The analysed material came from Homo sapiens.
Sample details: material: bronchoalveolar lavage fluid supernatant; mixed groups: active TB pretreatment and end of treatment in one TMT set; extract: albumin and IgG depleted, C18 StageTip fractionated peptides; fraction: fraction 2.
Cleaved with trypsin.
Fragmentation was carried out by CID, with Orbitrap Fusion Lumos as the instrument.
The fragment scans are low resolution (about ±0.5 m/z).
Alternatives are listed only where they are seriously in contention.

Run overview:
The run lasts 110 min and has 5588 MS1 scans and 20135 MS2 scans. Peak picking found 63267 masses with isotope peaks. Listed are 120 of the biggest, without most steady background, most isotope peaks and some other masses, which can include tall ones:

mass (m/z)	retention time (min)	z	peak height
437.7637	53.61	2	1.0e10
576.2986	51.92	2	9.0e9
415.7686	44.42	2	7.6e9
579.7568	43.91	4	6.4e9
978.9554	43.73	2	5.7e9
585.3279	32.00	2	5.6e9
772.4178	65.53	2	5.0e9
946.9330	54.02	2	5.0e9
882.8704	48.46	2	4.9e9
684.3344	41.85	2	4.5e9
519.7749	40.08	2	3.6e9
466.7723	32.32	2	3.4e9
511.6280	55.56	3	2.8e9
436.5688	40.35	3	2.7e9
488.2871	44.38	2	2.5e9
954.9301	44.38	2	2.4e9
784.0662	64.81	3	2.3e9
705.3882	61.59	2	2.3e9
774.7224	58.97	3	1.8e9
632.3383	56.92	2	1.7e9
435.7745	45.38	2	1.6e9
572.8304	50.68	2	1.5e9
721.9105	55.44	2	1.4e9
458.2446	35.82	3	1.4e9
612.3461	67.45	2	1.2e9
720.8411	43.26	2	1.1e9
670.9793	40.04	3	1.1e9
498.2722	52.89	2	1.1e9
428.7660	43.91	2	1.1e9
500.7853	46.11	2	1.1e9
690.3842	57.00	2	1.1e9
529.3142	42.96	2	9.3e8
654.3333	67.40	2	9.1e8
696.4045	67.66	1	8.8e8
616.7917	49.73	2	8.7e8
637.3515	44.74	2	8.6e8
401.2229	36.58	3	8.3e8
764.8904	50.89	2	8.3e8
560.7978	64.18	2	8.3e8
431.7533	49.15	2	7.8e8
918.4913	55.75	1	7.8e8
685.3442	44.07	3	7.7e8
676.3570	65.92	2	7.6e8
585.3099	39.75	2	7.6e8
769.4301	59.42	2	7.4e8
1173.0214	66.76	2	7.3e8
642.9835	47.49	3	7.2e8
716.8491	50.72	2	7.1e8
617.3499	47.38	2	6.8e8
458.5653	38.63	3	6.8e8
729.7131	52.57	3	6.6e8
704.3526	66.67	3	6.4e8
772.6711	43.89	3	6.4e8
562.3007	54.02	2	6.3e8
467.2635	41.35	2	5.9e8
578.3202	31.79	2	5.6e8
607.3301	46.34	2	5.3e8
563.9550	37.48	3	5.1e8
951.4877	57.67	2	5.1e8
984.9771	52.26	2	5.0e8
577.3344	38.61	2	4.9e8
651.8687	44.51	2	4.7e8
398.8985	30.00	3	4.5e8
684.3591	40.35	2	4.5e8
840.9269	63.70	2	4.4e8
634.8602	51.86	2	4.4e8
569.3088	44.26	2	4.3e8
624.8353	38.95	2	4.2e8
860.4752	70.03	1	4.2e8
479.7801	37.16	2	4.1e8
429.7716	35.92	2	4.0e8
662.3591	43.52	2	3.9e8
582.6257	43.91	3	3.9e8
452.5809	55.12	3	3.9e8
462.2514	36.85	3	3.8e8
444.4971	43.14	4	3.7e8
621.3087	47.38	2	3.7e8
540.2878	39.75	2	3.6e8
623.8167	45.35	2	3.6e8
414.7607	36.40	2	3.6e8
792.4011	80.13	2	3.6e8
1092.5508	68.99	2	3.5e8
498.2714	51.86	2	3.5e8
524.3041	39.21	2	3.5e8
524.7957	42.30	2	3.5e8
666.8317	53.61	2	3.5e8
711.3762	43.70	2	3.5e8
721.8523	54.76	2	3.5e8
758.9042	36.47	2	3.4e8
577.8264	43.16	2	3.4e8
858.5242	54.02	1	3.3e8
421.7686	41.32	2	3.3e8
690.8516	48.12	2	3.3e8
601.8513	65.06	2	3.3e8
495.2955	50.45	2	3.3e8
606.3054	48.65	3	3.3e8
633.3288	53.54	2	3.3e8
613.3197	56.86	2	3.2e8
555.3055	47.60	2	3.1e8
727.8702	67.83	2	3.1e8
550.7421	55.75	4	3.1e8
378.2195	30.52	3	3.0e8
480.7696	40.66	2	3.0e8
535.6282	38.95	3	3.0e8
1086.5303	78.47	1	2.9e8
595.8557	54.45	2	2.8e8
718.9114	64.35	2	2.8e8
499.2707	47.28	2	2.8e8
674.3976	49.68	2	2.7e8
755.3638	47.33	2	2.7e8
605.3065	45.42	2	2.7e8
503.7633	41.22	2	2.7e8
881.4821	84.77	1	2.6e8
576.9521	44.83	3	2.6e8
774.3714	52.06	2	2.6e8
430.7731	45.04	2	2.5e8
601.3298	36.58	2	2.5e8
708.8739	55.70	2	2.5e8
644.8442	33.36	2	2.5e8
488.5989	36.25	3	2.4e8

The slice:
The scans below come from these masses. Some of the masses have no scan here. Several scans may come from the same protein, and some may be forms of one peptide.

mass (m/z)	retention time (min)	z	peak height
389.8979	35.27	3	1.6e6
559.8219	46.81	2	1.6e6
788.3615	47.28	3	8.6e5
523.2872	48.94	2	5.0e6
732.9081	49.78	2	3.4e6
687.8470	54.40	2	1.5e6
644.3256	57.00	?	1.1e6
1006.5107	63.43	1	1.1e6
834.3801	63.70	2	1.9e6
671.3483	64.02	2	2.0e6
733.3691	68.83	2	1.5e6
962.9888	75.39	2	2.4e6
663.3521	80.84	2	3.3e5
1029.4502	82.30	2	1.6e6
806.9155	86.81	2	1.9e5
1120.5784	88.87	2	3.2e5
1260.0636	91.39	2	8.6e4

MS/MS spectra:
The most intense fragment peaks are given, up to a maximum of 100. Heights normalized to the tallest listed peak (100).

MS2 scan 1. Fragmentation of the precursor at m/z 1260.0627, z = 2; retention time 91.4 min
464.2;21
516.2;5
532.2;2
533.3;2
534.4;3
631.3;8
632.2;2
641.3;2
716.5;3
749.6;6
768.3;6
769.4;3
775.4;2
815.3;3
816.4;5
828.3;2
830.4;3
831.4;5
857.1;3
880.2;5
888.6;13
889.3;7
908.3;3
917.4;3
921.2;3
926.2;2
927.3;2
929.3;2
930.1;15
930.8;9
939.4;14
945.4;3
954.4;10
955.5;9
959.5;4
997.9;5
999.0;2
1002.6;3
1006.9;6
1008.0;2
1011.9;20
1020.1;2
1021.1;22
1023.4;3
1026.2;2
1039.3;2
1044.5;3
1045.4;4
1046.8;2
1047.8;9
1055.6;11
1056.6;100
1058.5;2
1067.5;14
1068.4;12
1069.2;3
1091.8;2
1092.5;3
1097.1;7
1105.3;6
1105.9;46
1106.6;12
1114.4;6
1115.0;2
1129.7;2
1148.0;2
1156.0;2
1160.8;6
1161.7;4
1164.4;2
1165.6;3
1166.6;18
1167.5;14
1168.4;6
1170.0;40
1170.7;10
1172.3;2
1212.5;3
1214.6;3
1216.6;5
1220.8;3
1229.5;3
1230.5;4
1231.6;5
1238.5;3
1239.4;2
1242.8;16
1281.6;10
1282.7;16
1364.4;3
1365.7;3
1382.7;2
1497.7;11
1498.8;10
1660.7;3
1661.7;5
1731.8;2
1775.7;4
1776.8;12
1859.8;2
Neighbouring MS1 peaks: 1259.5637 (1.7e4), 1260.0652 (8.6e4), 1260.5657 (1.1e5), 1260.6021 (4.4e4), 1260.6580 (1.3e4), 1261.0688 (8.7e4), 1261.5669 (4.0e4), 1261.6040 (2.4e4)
Labelled peaks: 1238.5 is y10, 516.2 is b3, 631.3 is b4, 768.3 is b5, 954.4 is b6, 1067.5 is b7, 1166.6 is b8, 1281.6 is b9, 1382.7 is b10, 1497.7 is b11, 1660.7 is b12, 888.6 is b13++, 939.4 is b14++, 1105.9 is b17++, 1170.0 is b18++, 1859.8 is b14-NH3, 632.2 is b4 isotope, 769.4 is b5 isotope, 1167.5 is b8 isotope, 1239.4 is y10 isotope, 1498.8 is b11 isotope
Leading candidate: (tmt)-GNDDHWIVDTDYDTYAVQY (0.99)
From: Retinol-binding protein 4 (RBP4, P02753)

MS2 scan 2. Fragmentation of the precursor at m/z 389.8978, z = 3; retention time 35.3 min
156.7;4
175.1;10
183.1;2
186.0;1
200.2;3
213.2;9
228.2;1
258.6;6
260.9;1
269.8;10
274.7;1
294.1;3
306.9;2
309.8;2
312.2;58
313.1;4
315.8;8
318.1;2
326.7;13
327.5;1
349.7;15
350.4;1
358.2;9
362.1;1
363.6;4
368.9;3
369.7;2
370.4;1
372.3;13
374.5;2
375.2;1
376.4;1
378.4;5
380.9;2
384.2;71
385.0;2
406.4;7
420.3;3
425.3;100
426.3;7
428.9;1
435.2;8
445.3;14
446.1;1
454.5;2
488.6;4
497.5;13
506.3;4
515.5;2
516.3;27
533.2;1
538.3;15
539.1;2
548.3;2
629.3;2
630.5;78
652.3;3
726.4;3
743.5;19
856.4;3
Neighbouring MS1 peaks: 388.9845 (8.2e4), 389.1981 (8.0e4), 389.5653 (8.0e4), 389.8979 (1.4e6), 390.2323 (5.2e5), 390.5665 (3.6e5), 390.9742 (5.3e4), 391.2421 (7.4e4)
Labelled peaks: 175.1 is y1, 312.2 is y2, 156.7 is y2++, 425.3 is y3, 213.2 is y3++, 743.5 is b4, 372.3 is b4++, 856.4 is b5, 497.5 is b6++, 294.1 is y2-H2O, 726.4 is b4-NH3, 358.2 is a1, 384.2 is parent-H2O+++, 426.3 is y3 isotope
Leading candidate: (tmt)-REVEIHR (0.85)
From: Transmembrane protein 79 (TMEM79, Q9BSE2)

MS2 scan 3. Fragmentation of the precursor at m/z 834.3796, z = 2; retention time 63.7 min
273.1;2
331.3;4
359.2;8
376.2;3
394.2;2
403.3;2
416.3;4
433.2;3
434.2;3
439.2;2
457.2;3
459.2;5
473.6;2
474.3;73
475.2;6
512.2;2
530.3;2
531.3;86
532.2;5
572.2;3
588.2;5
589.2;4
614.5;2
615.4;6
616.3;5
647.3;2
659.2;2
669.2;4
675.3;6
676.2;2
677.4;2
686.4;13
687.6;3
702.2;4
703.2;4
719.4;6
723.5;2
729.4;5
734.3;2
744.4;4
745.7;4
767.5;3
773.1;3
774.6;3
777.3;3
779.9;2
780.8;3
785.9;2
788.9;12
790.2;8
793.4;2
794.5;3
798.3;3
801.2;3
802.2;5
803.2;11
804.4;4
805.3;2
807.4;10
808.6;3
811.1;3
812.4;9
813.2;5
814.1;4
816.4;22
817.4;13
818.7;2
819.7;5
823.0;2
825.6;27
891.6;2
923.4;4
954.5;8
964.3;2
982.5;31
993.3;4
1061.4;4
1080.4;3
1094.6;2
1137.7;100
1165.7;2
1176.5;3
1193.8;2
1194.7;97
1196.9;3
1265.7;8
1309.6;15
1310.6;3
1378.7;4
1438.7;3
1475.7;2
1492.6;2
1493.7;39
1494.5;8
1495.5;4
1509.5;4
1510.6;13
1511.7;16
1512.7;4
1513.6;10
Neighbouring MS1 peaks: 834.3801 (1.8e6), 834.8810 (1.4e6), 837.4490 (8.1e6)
Labelled peaks: 403.3 is y3, 474.3 is y4, 686.4 is y6, 1080.4 is y9, 1137.7 is y10, 1309.6 is y12, 359.2 is b1, 416.3 is b2, 531.3 is b3, 675.3 is b5, 982.5 is b7, 1265.7 is b10, 1378.7 is b11, 1493.7 is b12, 816.4 is y7-NH3, 1061.4 is b8-H2O, 1176.5 is b9-H2O, 1475.7 is b12-H2O, 331.3 is a1, 647.3 is a5, 807.4 is a6, 954.5 is a7, 825.6 is parent-H2O++, 475.2 is y4 isotope, 532.2 is b3 isotope, 676.2 is b5 isotope, 687.6 is y6 isotope, 1310.6 is y12 isotope, 1494.5 is b12 isotope
Leading candidate: (tmt)-EGDGSC(cam)FPDALDR (0.99)
From: Chitinase-3-like protein 1 (CHI3L1, P36222)

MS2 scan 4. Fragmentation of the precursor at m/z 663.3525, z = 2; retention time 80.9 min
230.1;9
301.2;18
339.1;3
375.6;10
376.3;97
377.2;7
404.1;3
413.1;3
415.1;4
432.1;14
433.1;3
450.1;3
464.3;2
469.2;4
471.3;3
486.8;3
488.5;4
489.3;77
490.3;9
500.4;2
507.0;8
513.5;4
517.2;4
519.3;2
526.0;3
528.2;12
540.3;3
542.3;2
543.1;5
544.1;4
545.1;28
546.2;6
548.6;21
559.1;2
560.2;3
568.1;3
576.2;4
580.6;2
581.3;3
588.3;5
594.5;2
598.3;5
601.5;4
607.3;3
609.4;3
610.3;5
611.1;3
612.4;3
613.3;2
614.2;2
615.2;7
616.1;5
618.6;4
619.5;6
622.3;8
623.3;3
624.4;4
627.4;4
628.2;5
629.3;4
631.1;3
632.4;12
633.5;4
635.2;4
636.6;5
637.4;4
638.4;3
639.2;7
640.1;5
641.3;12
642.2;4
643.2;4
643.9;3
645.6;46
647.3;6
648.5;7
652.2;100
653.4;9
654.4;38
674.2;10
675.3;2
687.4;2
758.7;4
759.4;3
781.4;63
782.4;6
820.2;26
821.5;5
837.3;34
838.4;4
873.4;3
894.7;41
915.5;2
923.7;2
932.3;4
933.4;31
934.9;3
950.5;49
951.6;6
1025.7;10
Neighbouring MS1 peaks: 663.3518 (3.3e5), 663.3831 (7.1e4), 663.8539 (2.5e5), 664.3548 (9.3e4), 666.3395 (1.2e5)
Labelled peaks: 376.3 is y1, 489.3 is y2, 652.2 is y3, 781.4 is y4, 894.7 is y5, 1025.7 is y6, 230.1 is b2, 301.2 is b3, 432.1 is b4, 545.1 is b5, 674.2 is b6, 837.3 is b7, 950.5 is b8, 415.1 is b4-NH3, 528.2 is b5-NH3, 820.2 is b7-NH3, 932.3 is b8-H2O, 654.4 is parent-H2O++, 377.2 is y1 isotope, 433.1 is b4 isotope, 490.3 is y2 isotope, 546.2 is b5 isotope, 653.4 is y3 isotope, 675.3 is b6 isotope, 782.4 is y4 isotope, 838.4 is b7 isotope, 951.6 is b8 isotope
Leading candidate: DNAMLEYLK(tmt) (0.99)
From: Ezrin (EZR, P15311)

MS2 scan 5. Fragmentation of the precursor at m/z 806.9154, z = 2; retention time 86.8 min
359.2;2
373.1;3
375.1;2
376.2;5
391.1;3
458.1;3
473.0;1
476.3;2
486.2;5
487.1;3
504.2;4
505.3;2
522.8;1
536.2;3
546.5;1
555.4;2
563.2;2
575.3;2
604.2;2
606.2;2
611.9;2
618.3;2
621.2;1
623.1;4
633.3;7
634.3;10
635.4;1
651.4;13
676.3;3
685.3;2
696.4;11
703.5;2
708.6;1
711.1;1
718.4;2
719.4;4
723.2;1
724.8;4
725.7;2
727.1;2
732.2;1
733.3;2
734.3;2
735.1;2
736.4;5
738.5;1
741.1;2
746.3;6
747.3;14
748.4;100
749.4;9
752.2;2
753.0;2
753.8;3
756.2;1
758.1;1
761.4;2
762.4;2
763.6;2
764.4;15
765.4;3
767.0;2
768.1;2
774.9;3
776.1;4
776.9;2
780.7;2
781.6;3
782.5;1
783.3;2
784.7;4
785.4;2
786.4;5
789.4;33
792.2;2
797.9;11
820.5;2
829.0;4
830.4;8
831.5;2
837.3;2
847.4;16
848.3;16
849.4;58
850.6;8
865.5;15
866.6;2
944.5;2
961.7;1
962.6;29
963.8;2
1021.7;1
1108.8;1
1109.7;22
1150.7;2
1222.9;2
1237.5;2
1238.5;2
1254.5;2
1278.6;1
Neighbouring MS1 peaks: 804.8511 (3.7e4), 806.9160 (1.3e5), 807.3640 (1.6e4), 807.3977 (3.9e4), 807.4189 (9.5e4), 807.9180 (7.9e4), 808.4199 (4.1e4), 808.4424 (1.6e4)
Labelled peaks: 376.2 is y1, 536.2 is y2, 748.4 is y4, 849.4 is y5, 1109.7 is y7, 391.1 is b3, 504.2 is b4, 764.4 is b6, 865.5 is b7, 373.1 is b3-H2O, 486.2 is b4-H2O, 634.3 is b5-NH3, 747.3 is b6-NH3, 847.4 is b7-H2O, 848.3 is b7-NH3, 736.4 is a6, 651.4 is y3 or b5, 962.6 is y6 or b8, 797.9 is parent-H2O++, 505.3 is b4 isotope, 635.4 is b5-NH3 isotope, 749.4 is y4 isotope, 765.4 is b6 isotope, 850.6 is y5 isotope, 866.6 is b7 isotope
Leading candidate: ENFLFLTPDC(cam)K(tmt) (0.99)
From: Kininogen-1 (KNG1, P01042)

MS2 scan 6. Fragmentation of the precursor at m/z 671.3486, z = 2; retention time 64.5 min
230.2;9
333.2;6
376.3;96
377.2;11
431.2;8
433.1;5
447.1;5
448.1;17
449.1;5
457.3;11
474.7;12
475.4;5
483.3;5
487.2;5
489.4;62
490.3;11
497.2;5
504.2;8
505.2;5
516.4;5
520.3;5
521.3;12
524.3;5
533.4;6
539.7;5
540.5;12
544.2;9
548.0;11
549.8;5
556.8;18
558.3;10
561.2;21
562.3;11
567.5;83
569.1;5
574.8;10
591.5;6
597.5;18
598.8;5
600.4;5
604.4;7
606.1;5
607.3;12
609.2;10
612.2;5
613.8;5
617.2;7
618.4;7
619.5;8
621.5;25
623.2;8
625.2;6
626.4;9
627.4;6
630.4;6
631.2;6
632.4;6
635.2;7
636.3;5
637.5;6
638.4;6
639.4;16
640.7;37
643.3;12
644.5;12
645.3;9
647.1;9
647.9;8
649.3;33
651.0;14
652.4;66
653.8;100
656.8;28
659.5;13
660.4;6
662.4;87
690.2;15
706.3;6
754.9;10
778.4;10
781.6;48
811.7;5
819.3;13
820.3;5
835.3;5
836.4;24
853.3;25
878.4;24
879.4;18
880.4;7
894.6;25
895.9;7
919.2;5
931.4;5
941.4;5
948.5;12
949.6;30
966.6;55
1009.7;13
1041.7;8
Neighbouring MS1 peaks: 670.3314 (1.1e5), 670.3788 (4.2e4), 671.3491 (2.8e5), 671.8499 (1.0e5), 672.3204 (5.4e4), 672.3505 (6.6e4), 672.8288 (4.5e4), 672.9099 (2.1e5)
Compared with scan 4, this peptide measures about 15.99 Da heavier. Recurring here: that scan's b2, y1, y2, y3, y4 and y5. Shifted by that mass: scan 4's b4 to 448.1, b5 to 561.2, b6 to 690.2, b7 to 853.3.
Labelled peaks: 376.3 is y1, 489.4 is y2, 652.4 is y3, 781.6 is y4, 894.6 is y5, 521.3 is y6++, 556.8 is y7++, 613.8 is y8++, 230.2 is b2, 448.1 is b4, 561.2 is b5, 690.2 is b6, 853.3 is b7, 431.2 is b4-NH3, 544.2 is b5-NH3, 835.3 is b7-H2O, 948.5 is b8-H2O, 662.4 is parent-H2O++, 377.2 is y1 isotope, 449.1 is b4 isotope, 490.3 is y2 isotope
Leading candidate: DNAM(ox)LEYLK(tmt) (0.99)
From: Ezrin (EZR, P15311)

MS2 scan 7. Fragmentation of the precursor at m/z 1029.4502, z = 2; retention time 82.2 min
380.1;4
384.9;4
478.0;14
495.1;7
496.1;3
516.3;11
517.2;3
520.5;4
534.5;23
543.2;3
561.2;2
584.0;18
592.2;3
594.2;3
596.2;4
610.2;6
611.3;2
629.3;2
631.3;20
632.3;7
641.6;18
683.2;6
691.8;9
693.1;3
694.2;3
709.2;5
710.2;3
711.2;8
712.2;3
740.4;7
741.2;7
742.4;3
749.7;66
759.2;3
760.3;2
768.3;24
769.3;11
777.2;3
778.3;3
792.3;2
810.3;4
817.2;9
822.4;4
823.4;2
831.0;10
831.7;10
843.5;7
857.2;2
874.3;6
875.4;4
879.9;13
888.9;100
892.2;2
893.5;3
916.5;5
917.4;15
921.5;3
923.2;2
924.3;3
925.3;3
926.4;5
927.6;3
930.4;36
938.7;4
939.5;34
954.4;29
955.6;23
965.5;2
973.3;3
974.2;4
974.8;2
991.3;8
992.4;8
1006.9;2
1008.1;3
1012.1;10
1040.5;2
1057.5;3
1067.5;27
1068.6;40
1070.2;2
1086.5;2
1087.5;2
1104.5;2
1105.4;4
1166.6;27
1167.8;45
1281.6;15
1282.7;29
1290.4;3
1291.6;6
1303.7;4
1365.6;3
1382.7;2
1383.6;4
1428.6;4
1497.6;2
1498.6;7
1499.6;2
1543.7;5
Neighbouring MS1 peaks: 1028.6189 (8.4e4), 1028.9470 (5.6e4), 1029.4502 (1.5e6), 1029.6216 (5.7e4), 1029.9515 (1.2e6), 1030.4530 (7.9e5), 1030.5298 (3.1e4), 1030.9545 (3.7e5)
Relative to scan 1, the neutral mass is about 461.22 Da lighter. The peaks in common include scan 1's b4, b5, b6, b7, b8, b9, b10 and b11. Shifted by that mass: that scan's y10 to 777.2 (y6 here).
Labelled peaks: 561.2 is y4, 777.2 is y6, 1104.5 is y9, 516.3 is b3, 631.3 is b4, 768.3 is b5, 954.4 is b6, 1067.5 is b7, 534.5 is b7++, 1166.6 is b8, 584.0 is b8++, 1281.6 is b9, 641.6 is b9++, 1382.7 is b10, 691.8 is b10++, 1497.6 is b11, 749.7 is b11++, 831.0 is b12++, 543.2 is y4-H2O, 874.3 is y7-H2O, 973.3 is y8-H2O, 1086.5 is y9-H2O, 1365.6 is b10-NH3, 926.4 is a6, 517.2 is b3 isotope, 632.3 is b4 isotope, 769.3 is b5 isotope, 875.4 is y7-H2O isotope
Leading candidate: (tmt)-GNDDHWIVDTDYDTY (0.99)
From: Retinol-binding protein 4 (RBP4, P02753)

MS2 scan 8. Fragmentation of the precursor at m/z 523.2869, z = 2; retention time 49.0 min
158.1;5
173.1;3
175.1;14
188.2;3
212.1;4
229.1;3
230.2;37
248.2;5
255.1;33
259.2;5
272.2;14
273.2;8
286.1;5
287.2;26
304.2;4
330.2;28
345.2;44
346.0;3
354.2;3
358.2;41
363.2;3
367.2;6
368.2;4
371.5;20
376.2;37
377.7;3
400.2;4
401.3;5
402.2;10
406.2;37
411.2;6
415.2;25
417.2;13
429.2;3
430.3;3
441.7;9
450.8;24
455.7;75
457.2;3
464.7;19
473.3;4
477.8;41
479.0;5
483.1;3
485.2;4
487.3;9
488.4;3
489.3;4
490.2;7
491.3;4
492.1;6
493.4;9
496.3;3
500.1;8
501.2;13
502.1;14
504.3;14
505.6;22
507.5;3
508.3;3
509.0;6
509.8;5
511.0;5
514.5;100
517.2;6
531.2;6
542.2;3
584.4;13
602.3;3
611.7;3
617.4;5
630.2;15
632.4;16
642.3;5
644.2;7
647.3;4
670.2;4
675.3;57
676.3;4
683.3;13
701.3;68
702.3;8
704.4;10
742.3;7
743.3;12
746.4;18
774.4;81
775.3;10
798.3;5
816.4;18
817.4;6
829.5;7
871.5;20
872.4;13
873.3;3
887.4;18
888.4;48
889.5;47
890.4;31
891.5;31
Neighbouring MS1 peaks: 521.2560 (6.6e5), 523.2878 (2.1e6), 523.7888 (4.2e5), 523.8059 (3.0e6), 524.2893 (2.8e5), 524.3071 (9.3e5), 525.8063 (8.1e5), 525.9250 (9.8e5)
Labelled peaks: 175.1 is y1, 272.2 is y2, 531.2 is y4, 644.2 is y5, 701.3 is y6, 345.2 is b1, 402.2 is b2, 675.3 is b4, 774.4 is b5, 871.5 is b6, 158.1 is y1-NH3, 487.3 is a3, 647.3 is a4, 746.4 is a5, 514.5 is parent-H2O++, 676.3 is b4 isotope, 702.3 is y6 isotope, 775.3 is b5 isotope, 872.4 is b6 isotope
Leading candidate: (tmt)-DGLC(cam)VPR (0.99)
From: Apolipoprotein M (APOM, O95445)

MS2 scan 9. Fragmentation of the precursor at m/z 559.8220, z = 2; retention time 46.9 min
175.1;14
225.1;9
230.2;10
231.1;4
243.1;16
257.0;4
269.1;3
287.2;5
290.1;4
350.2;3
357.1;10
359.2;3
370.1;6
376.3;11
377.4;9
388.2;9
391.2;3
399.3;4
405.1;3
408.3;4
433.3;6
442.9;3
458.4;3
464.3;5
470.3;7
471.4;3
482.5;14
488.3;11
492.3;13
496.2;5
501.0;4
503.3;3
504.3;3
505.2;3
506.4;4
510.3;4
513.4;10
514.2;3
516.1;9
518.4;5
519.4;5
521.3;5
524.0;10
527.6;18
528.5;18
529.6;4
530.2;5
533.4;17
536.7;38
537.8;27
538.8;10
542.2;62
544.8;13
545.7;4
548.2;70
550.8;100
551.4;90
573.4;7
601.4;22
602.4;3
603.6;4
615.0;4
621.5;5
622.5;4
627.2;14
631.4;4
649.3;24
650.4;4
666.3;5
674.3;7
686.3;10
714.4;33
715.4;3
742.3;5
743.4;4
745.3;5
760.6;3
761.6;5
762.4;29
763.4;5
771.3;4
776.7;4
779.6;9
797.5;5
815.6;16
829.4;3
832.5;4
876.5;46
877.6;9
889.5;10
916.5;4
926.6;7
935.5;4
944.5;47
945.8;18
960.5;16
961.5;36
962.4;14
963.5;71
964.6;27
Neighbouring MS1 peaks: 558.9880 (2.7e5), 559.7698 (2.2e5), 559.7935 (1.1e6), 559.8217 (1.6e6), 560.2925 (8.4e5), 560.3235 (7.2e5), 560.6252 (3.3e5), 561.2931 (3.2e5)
Labelled peaks: 175.1 is y1, 405.1 is y3, 631.4 is y5, 745.3 is y6, 488.3 is b3, 601.4 is b4, 714.4 is b5, 815.6 is b6, 944.5 is b7, 388.2 is y3-NH3, 470.3 is b3-H2O, 797.5 is b6-H2O, 926.6 is b7-H2O, 916.5 is a7, 550.8 is parent-H2O++, 602.4 is b4 isotope, 715.4 is b5 isotope
Leading candidate: (tmt)-GSNLLTER (0.99)
From: Gamma-glutamylcyclotransferase (GGCT, O75223)

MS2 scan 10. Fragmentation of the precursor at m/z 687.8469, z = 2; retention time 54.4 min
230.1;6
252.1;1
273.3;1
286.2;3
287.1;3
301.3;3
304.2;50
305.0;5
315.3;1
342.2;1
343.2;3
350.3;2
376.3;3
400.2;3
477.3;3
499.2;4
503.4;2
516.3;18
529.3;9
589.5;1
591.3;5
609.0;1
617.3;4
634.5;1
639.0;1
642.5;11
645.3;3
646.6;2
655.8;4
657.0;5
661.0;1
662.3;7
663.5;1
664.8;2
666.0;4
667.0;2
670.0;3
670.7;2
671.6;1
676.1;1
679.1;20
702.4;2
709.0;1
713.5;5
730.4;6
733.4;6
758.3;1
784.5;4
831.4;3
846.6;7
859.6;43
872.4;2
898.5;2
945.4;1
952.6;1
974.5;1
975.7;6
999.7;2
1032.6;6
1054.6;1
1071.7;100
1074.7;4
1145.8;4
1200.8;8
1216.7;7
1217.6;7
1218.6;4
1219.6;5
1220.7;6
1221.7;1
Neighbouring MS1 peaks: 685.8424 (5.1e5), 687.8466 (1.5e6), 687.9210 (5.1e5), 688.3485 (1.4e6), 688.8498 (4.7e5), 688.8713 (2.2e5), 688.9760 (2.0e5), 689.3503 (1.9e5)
Labelled peaks: 304.2 is y2, 516.3 is y4, 645.3 is y5, 872.4 is y7, 1032.6 is y8, 343.2 is b1, 503.4 is b2, 617.3 is b3, 730.4 is b4, 859.6 is b5, 1071.7 is b7, 1200.8 is b8, 286.2 is y2-H2O, 713.5 is b4-NH3, 679.1 is parent-H2O++
Leading candidate: (tmt)-LC(cam)NIEPDER (0.99)
From: Hepatocyte growth factor activator serine protease (HGFAC, Q04756)

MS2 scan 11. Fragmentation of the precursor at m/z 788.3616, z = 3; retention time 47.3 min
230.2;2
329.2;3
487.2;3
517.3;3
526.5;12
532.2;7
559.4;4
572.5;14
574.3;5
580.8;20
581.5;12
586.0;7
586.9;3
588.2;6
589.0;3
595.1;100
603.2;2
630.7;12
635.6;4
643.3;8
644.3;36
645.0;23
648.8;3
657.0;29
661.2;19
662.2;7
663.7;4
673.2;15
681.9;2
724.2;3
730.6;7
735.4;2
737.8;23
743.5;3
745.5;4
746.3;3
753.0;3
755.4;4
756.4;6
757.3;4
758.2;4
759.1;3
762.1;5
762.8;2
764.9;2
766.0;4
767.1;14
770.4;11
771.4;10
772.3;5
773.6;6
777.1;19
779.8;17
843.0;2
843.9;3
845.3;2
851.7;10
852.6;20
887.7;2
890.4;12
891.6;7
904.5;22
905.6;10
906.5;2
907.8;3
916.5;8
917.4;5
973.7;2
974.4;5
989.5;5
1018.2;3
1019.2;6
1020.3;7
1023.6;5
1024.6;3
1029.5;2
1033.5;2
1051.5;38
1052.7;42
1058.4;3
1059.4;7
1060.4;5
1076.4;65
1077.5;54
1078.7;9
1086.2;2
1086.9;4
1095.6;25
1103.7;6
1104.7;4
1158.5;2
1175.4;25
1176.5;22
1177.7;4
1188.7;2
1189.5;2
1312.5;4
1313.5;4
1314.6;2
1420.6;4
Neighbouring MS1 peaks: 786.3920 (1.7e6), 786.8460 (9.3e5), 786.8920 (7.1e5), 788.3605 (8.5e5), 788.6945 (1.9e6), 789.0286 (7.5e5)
Labelled peaks: 532.2 is y4, 661.2 is y5, 890.4 is y7, 1076.4 is y9, 1175.4 is y10, 588.2 is y10++, 1312.5 is y11, 657.0 is y11++, 974.4 is y17++, 329.2 is b1, 487.2 is b3, 574.3 is b4, 904.5 is b7, 1051.5 is b8, 526.5 is b8++, 1188.7 is b9, 595.1 is b9++, 644.3 is b10++, 737.8 is b12++, 916.5 is b15++, 1033.5 is b8-H2O, 673.2 is b11++ or y18-H2O+++, 851.7 is y14++ or b14++, 662.2 is y5 isotope, 905.6 is b7 isotope, 1077.5 is y9 isotope, 1176.5 is y10 isotope, 1313.5 is y11 isotope
Leading candidate: (tmt)-VSASSENFHVGENDENQDR (0.99)
From: Sodium- and chloride-dependent neutral and basic amino acid transporter B(0+) (SLC6A14, Q9UN76)

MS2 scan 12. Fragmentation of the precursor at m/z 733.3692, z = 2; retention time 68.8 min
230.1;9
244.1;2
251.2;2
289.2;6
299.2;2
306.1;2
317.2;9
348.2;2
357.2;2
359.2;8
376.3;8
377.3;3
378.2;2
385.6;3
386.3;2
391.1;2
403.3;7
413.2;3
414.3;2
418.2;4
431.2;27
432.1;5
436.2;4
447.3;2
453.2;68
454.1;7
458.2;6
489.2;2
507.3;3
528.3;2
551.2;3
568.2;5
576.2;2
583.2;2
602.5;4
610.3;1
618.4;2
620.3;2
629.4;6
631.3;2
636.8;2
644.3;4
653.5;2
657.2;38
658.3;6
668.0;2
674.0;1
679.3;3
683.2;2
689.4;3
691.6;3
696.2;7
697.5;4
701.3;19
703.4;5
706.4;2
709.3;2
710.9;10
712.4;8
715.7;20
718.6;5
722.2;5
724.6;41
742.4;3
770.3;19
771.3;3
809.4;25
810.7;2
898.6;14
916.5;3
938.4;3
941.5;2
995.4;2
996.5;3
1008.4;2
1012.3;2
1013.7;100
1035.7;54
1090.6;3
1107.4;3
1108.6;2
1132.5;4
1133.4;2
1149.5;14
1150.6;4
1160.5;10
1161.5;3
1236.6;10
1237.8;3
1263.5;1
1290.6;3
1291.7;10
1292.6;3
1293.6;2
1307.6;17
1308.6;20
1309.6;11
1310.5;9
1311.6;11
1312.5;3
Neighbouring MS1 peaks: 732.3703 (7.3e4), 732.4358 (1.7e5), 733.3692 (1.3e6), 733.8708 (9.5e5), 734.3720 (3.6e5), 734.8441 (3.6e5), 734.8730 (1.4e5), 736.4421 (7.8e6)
Labelled peaks: 453.2 is y3, 568.2 is y4, 696.2 is y5, 809.4 is y6, 938.4 is y7, 1035.7 is y8, 1149.5 is y9, 317.2 is b1, 431.2 is b2, 528.3 is b3, 657.2 is b4, 770.3 is b5, 898.6 is b6, 1013.7 is b7, 1160.5 is b8, 1291.7 is b9, 436.2 is y3-NH3, 551.2 is y4-NH3, 679.3 is y5-NH3, 413.2 is b2-H2O, 995.4 is b7-H2O, 996.5 is b7-NH3, 403.3 is a2, 629.4 is a4, 742.4 is a5, 724.6 is parent-H2O++, 432.1 is b2 isotope, 454.1 is y3 isotope, 658.3 is b4 isotope, 771.3 is b5 isotope, 1150.6 is y9 isotope, 1161.5 is b8 isotope, 1292.6 is b9 isotope
Leading candidate: (tmt)-SNPEIQDFMR (0.99)
From: Beta-hexosaminidase subunit alpha (HEXA, P06865)

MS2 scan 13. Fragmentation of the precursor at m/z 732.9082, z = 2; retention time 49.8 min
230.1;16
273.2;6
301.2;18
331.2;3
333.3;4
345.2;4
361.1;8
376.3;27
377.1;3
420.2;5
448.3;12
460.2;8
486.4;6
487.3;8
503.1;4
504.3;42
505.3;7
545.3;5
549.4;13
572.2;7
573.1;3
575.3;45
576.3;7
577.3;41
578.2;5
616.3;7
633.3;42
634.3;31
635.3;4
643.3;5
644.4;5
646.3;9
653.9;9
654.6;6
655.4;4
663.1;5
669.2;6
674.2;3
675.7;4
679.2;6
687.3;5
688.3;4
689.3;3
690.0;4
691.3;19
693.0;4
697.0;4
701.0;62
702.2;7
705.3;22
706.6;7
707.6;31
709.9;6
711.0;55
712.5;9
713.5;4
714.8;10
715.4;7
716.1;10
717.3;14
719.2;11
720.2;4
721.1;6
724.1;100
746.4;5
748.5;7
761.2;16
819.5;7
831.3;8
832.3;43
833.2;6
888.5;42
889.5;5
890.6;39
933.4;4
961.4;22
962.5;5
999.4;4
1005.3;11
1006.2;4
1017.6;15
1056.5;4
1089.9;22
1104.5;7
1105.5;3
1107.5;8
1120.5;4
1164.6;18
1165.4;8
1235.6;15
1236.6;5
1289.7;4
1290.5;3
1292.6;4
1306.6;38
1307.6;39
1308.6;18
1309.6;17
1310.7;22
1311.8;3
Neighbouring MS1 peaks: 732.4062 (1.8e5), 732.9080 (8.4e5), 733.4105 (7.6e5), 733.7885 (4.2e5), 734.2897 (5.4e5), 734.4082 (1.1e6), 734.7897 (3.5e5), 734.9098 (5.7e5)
Labelled peaks: 376.3 is y1, 504.3 is y2, 633.3 is y3, 888.5 is y6, 1017.6 is y7, 1164.6 is y8, 301.2 is b1, 448.3 is b2, 577.3 is b3, 832.3 is b6, 961.4 is b7, 487.3 is y2-NH3, 717.3 is b5-H2O, 273.2 is a1, 420.2 is a2, 549.4 is a3, 933.4 is a7, 724.1 is parent-H2O++, 377.1 is y1 isotope, 505.3 is y2 isotope, 578.2 is b3 isotope, 833.2 is b6 isotope, 889.5 is y6 isotope, 962.5 is b7 isotope, 1165.4 is y8 isotope
Leading candidate: (tmt)-AFEGTPEQK(tmt) (0.99)
From: Beta-hexosaminidase subunit alpha (HEXA, P06865)

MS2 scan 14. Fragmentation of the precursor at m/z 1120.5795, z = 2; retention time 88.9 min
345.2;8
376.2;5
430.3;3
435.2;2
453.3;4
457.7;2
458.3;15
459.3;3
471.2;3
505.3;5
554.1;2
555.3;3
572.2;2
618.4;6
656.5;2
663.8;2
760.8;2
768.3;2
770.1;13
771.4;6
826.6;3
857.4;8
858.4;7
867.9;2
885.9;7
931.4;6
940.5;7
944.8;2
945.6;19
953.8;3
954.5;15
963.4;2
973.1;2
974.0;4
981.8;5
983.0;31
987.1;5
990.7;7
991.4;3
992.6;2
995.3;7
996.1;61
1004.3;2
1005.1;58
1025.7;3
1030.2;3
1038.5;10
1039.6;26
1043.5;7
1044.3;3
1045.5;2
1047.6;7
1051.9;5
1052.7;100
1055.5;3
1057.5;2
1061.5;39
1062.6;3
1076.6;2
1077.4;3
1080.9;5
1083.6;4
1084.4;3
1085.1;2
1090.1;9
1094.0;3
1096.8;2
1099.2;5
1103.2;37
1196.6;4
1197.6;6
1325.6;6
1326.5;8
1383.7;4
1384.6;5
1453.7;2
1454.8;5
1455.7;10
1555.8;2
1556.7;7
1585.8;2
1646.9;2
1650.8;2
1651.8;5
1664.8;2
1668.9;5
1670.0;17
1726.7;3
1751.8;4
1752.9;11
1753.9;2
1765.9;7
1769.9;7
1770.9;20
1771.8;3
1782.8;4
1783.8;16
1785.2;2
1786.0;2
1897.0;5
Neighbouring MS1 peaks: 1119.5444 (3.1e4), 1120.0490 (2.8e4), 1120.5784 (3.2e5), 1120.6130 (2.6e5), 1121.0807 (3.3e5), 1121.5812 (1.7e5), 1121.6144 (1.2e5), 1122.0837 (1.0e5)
Labelled peaks: 471.2 is y4, 572.2 is y5, 1383.7 is y12, 1782.8 is y16, 345.2 is b1, 458.3 is b2, 656.5 is b4, 857.4 is b6, 954.5 is b7, 1083.6 is b8, 1196.6 is b9, 1325.6 is b10, 1454.8 is b11, 1555.8 is b12, 1668.9 is b13, 1769.9 is b14, 1061.5 is b17++, 453.3 is y4-H2O, 768.3 is y7-H2O, 1765.9 is y16-NH3, 1650.8 is b13-H2O, 1651.8 is b13-NH3, 1752.9 is b14-NH3, 430.3 is a2, 1055.5 is a8, 459.3 is b2 isotope, 1084.4 is b8 isotope, 1753.9 is b14-NH3 isotope
Leading candidate: (tmt)-DIPTNSPELEETLTHTIT (0.99)
From: Kininogen-1 (KNG1, P01042)

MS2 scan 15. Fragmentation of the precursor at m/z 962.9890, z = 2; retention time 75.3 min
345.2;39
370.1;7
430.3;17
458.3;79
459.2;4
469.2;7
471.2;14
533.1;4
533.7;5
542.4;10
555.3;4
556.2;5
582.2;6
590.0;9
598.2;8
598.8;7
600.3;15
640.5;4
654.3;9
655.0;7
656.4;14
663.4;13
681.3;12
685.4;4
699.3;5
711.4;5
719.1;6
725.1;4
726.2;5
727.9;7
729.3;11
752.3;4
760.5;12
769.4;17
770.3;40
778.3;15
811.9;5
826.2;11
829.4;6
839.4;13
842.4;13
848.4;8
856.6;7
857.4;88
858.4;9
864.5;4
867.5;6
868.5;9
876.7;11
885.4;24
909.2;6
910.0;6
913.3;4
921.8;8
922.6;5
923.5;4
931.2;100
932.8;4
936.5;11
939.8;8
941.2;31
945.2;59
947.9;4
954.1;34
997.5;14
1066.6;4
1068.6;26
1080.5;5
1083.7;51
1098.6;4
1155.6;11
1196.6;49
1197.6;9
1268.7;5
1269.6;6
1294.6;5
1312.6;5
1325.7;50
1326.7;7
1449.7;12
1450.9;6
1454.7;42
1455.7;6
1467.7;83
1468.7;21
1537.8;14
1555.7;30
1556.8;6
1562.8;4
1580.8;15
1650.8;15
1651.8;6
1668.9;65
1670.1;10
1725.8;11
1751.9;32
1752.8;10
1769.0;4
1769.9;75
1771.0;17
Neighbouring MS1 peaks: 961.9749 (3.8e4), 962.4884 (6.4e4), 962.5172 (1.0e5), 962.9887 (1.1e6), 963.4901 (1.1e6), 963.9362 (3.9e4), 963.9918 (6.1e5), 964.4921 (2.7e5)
Relative to scan 14, the neutral mass is about 315.18 Da lighter. The peaks in common include scan 14's b6, b8, b9, b10, b11, b12, b13 and b14. Moved by the same mass: that scan's y12 to 1068.6 (y9 here), y16 to 1467.7 (y13 here).
Labelled peaks: 370.1 is y3, 471.2 is y4, 600.3 is y5, 729.3 is y6, 842.4 is y7, 1068.6 is y9, 1155.6 is y10, 1269.6 is y11, 1467.7 is y13, 1580.8 is y14, 345.2 is b1, 458.3 is b2, 555.3 is b3, 656.4 is b4, 770.3 is b5, 857.4 is b6, 1083.7 is b8, 1196.6 is b9, 1325.7 is b10, 1454.7 is b11, 1555.7 is b12, 1668.9 is b13, 1769.9 is b14, 582.2 is y5-H2O, 711.4 is y6-H2O, 1449.7 is y13-H2O, 1562.8 is y14-H2O, 752.3 is b5-H2O, 839.4 is b6-H2O, 936.5 is b7-H2O, 1066.6 is b8-NH3, 1537.8 is b12-H2O, 1650.8 is b13-H2O, 1751.9 is b14-H2O, 430.3 is a2, 829.4 is a6, 954.1 is parent-H2O++, 459.2 is b2 isotope, 858.4 is b6 isotope, 1197.6 is b9 isotope, 1326.7 is b10 isotope, 1455.7 is b11 isotope, 1468.7 is y13 isotope, 1556.8 is b12 isotope, 1670.1 is b13 isotope, 1771.0 is b14 isotope
Leading candidate: (tmt)-DIPTNSPELEETLTH (0.99)
From: Kininogen-1 (KNG1, P01042)

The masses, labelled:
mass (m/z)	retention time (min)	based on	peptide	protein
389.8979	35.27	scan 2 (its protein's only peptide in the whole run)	(tmt)-REVEIHR	TMEM79 (rests on one peptide)
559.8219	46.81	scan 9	(tmt)-GSNLLTER	GGCT
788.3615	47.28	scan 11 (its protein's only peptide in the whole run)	(tmt)-VSASSENFHVGENDENQDR	SLC6A14 (rests on one peptide)
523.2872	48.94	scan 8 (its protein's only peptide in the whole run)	(tmt)-DGLC(cam)VPR	APOM (rests on one peptide)
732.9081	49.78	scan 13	(tmt)-AFEGTPEQK(tmt)	HEXA
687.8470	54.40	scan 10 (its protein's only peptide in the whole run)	(tmt)-LC(cam)NIEPDER	HGFAC (rests on one peptide)
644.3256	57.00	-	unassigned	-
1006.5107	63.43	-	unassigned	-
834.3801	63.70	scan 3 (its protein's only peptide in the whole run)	(tmt)-EGDGSC(cam)FPDALDR	CHI3L1 (rests on one peptide)
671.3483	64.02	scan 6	DNAM(ox)LEYLK(tmt)	EZR
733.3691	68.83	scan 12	(tmt)-SNPEIQDFMR	HEXA
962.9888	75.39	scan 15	(tmt)-DIPTNSPELEETLTH	KNG1
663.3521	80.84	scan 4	DNAMLEYLK(tmt)	EZR
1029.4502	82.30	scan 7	(tmt)-GNDDHWIVDTDYDTY	RBP4
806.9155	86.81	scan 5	ENFLFLTPDC(cam)K(tmt)	KNG1
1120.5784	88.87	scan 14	(tmt)-DIPTNSPELEETLTHTIT	KNG1
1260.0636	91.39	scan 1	(tmt)-GNDDHWIVDTDYDTYAVQY	RBP4

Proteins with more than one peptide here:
- Scans 1 and 7: 2 peptides of Retinol-binding protein 4 (RBP4, P02753). These scans cover residues 118-136 of its 201 residues.
- Scans 5, 14 and 15: 3 peptides of Kininogen-1 (KNG1, P01042). These scans cover residues 209-219 and 270-287 of its 644 residues.
- Scans 12 and 13: 2 peptides of Beta-hexosaminidase subunit alpha (HEXA, P06865). These scans cover residues 331-340 and 441-449 of its 529 residues.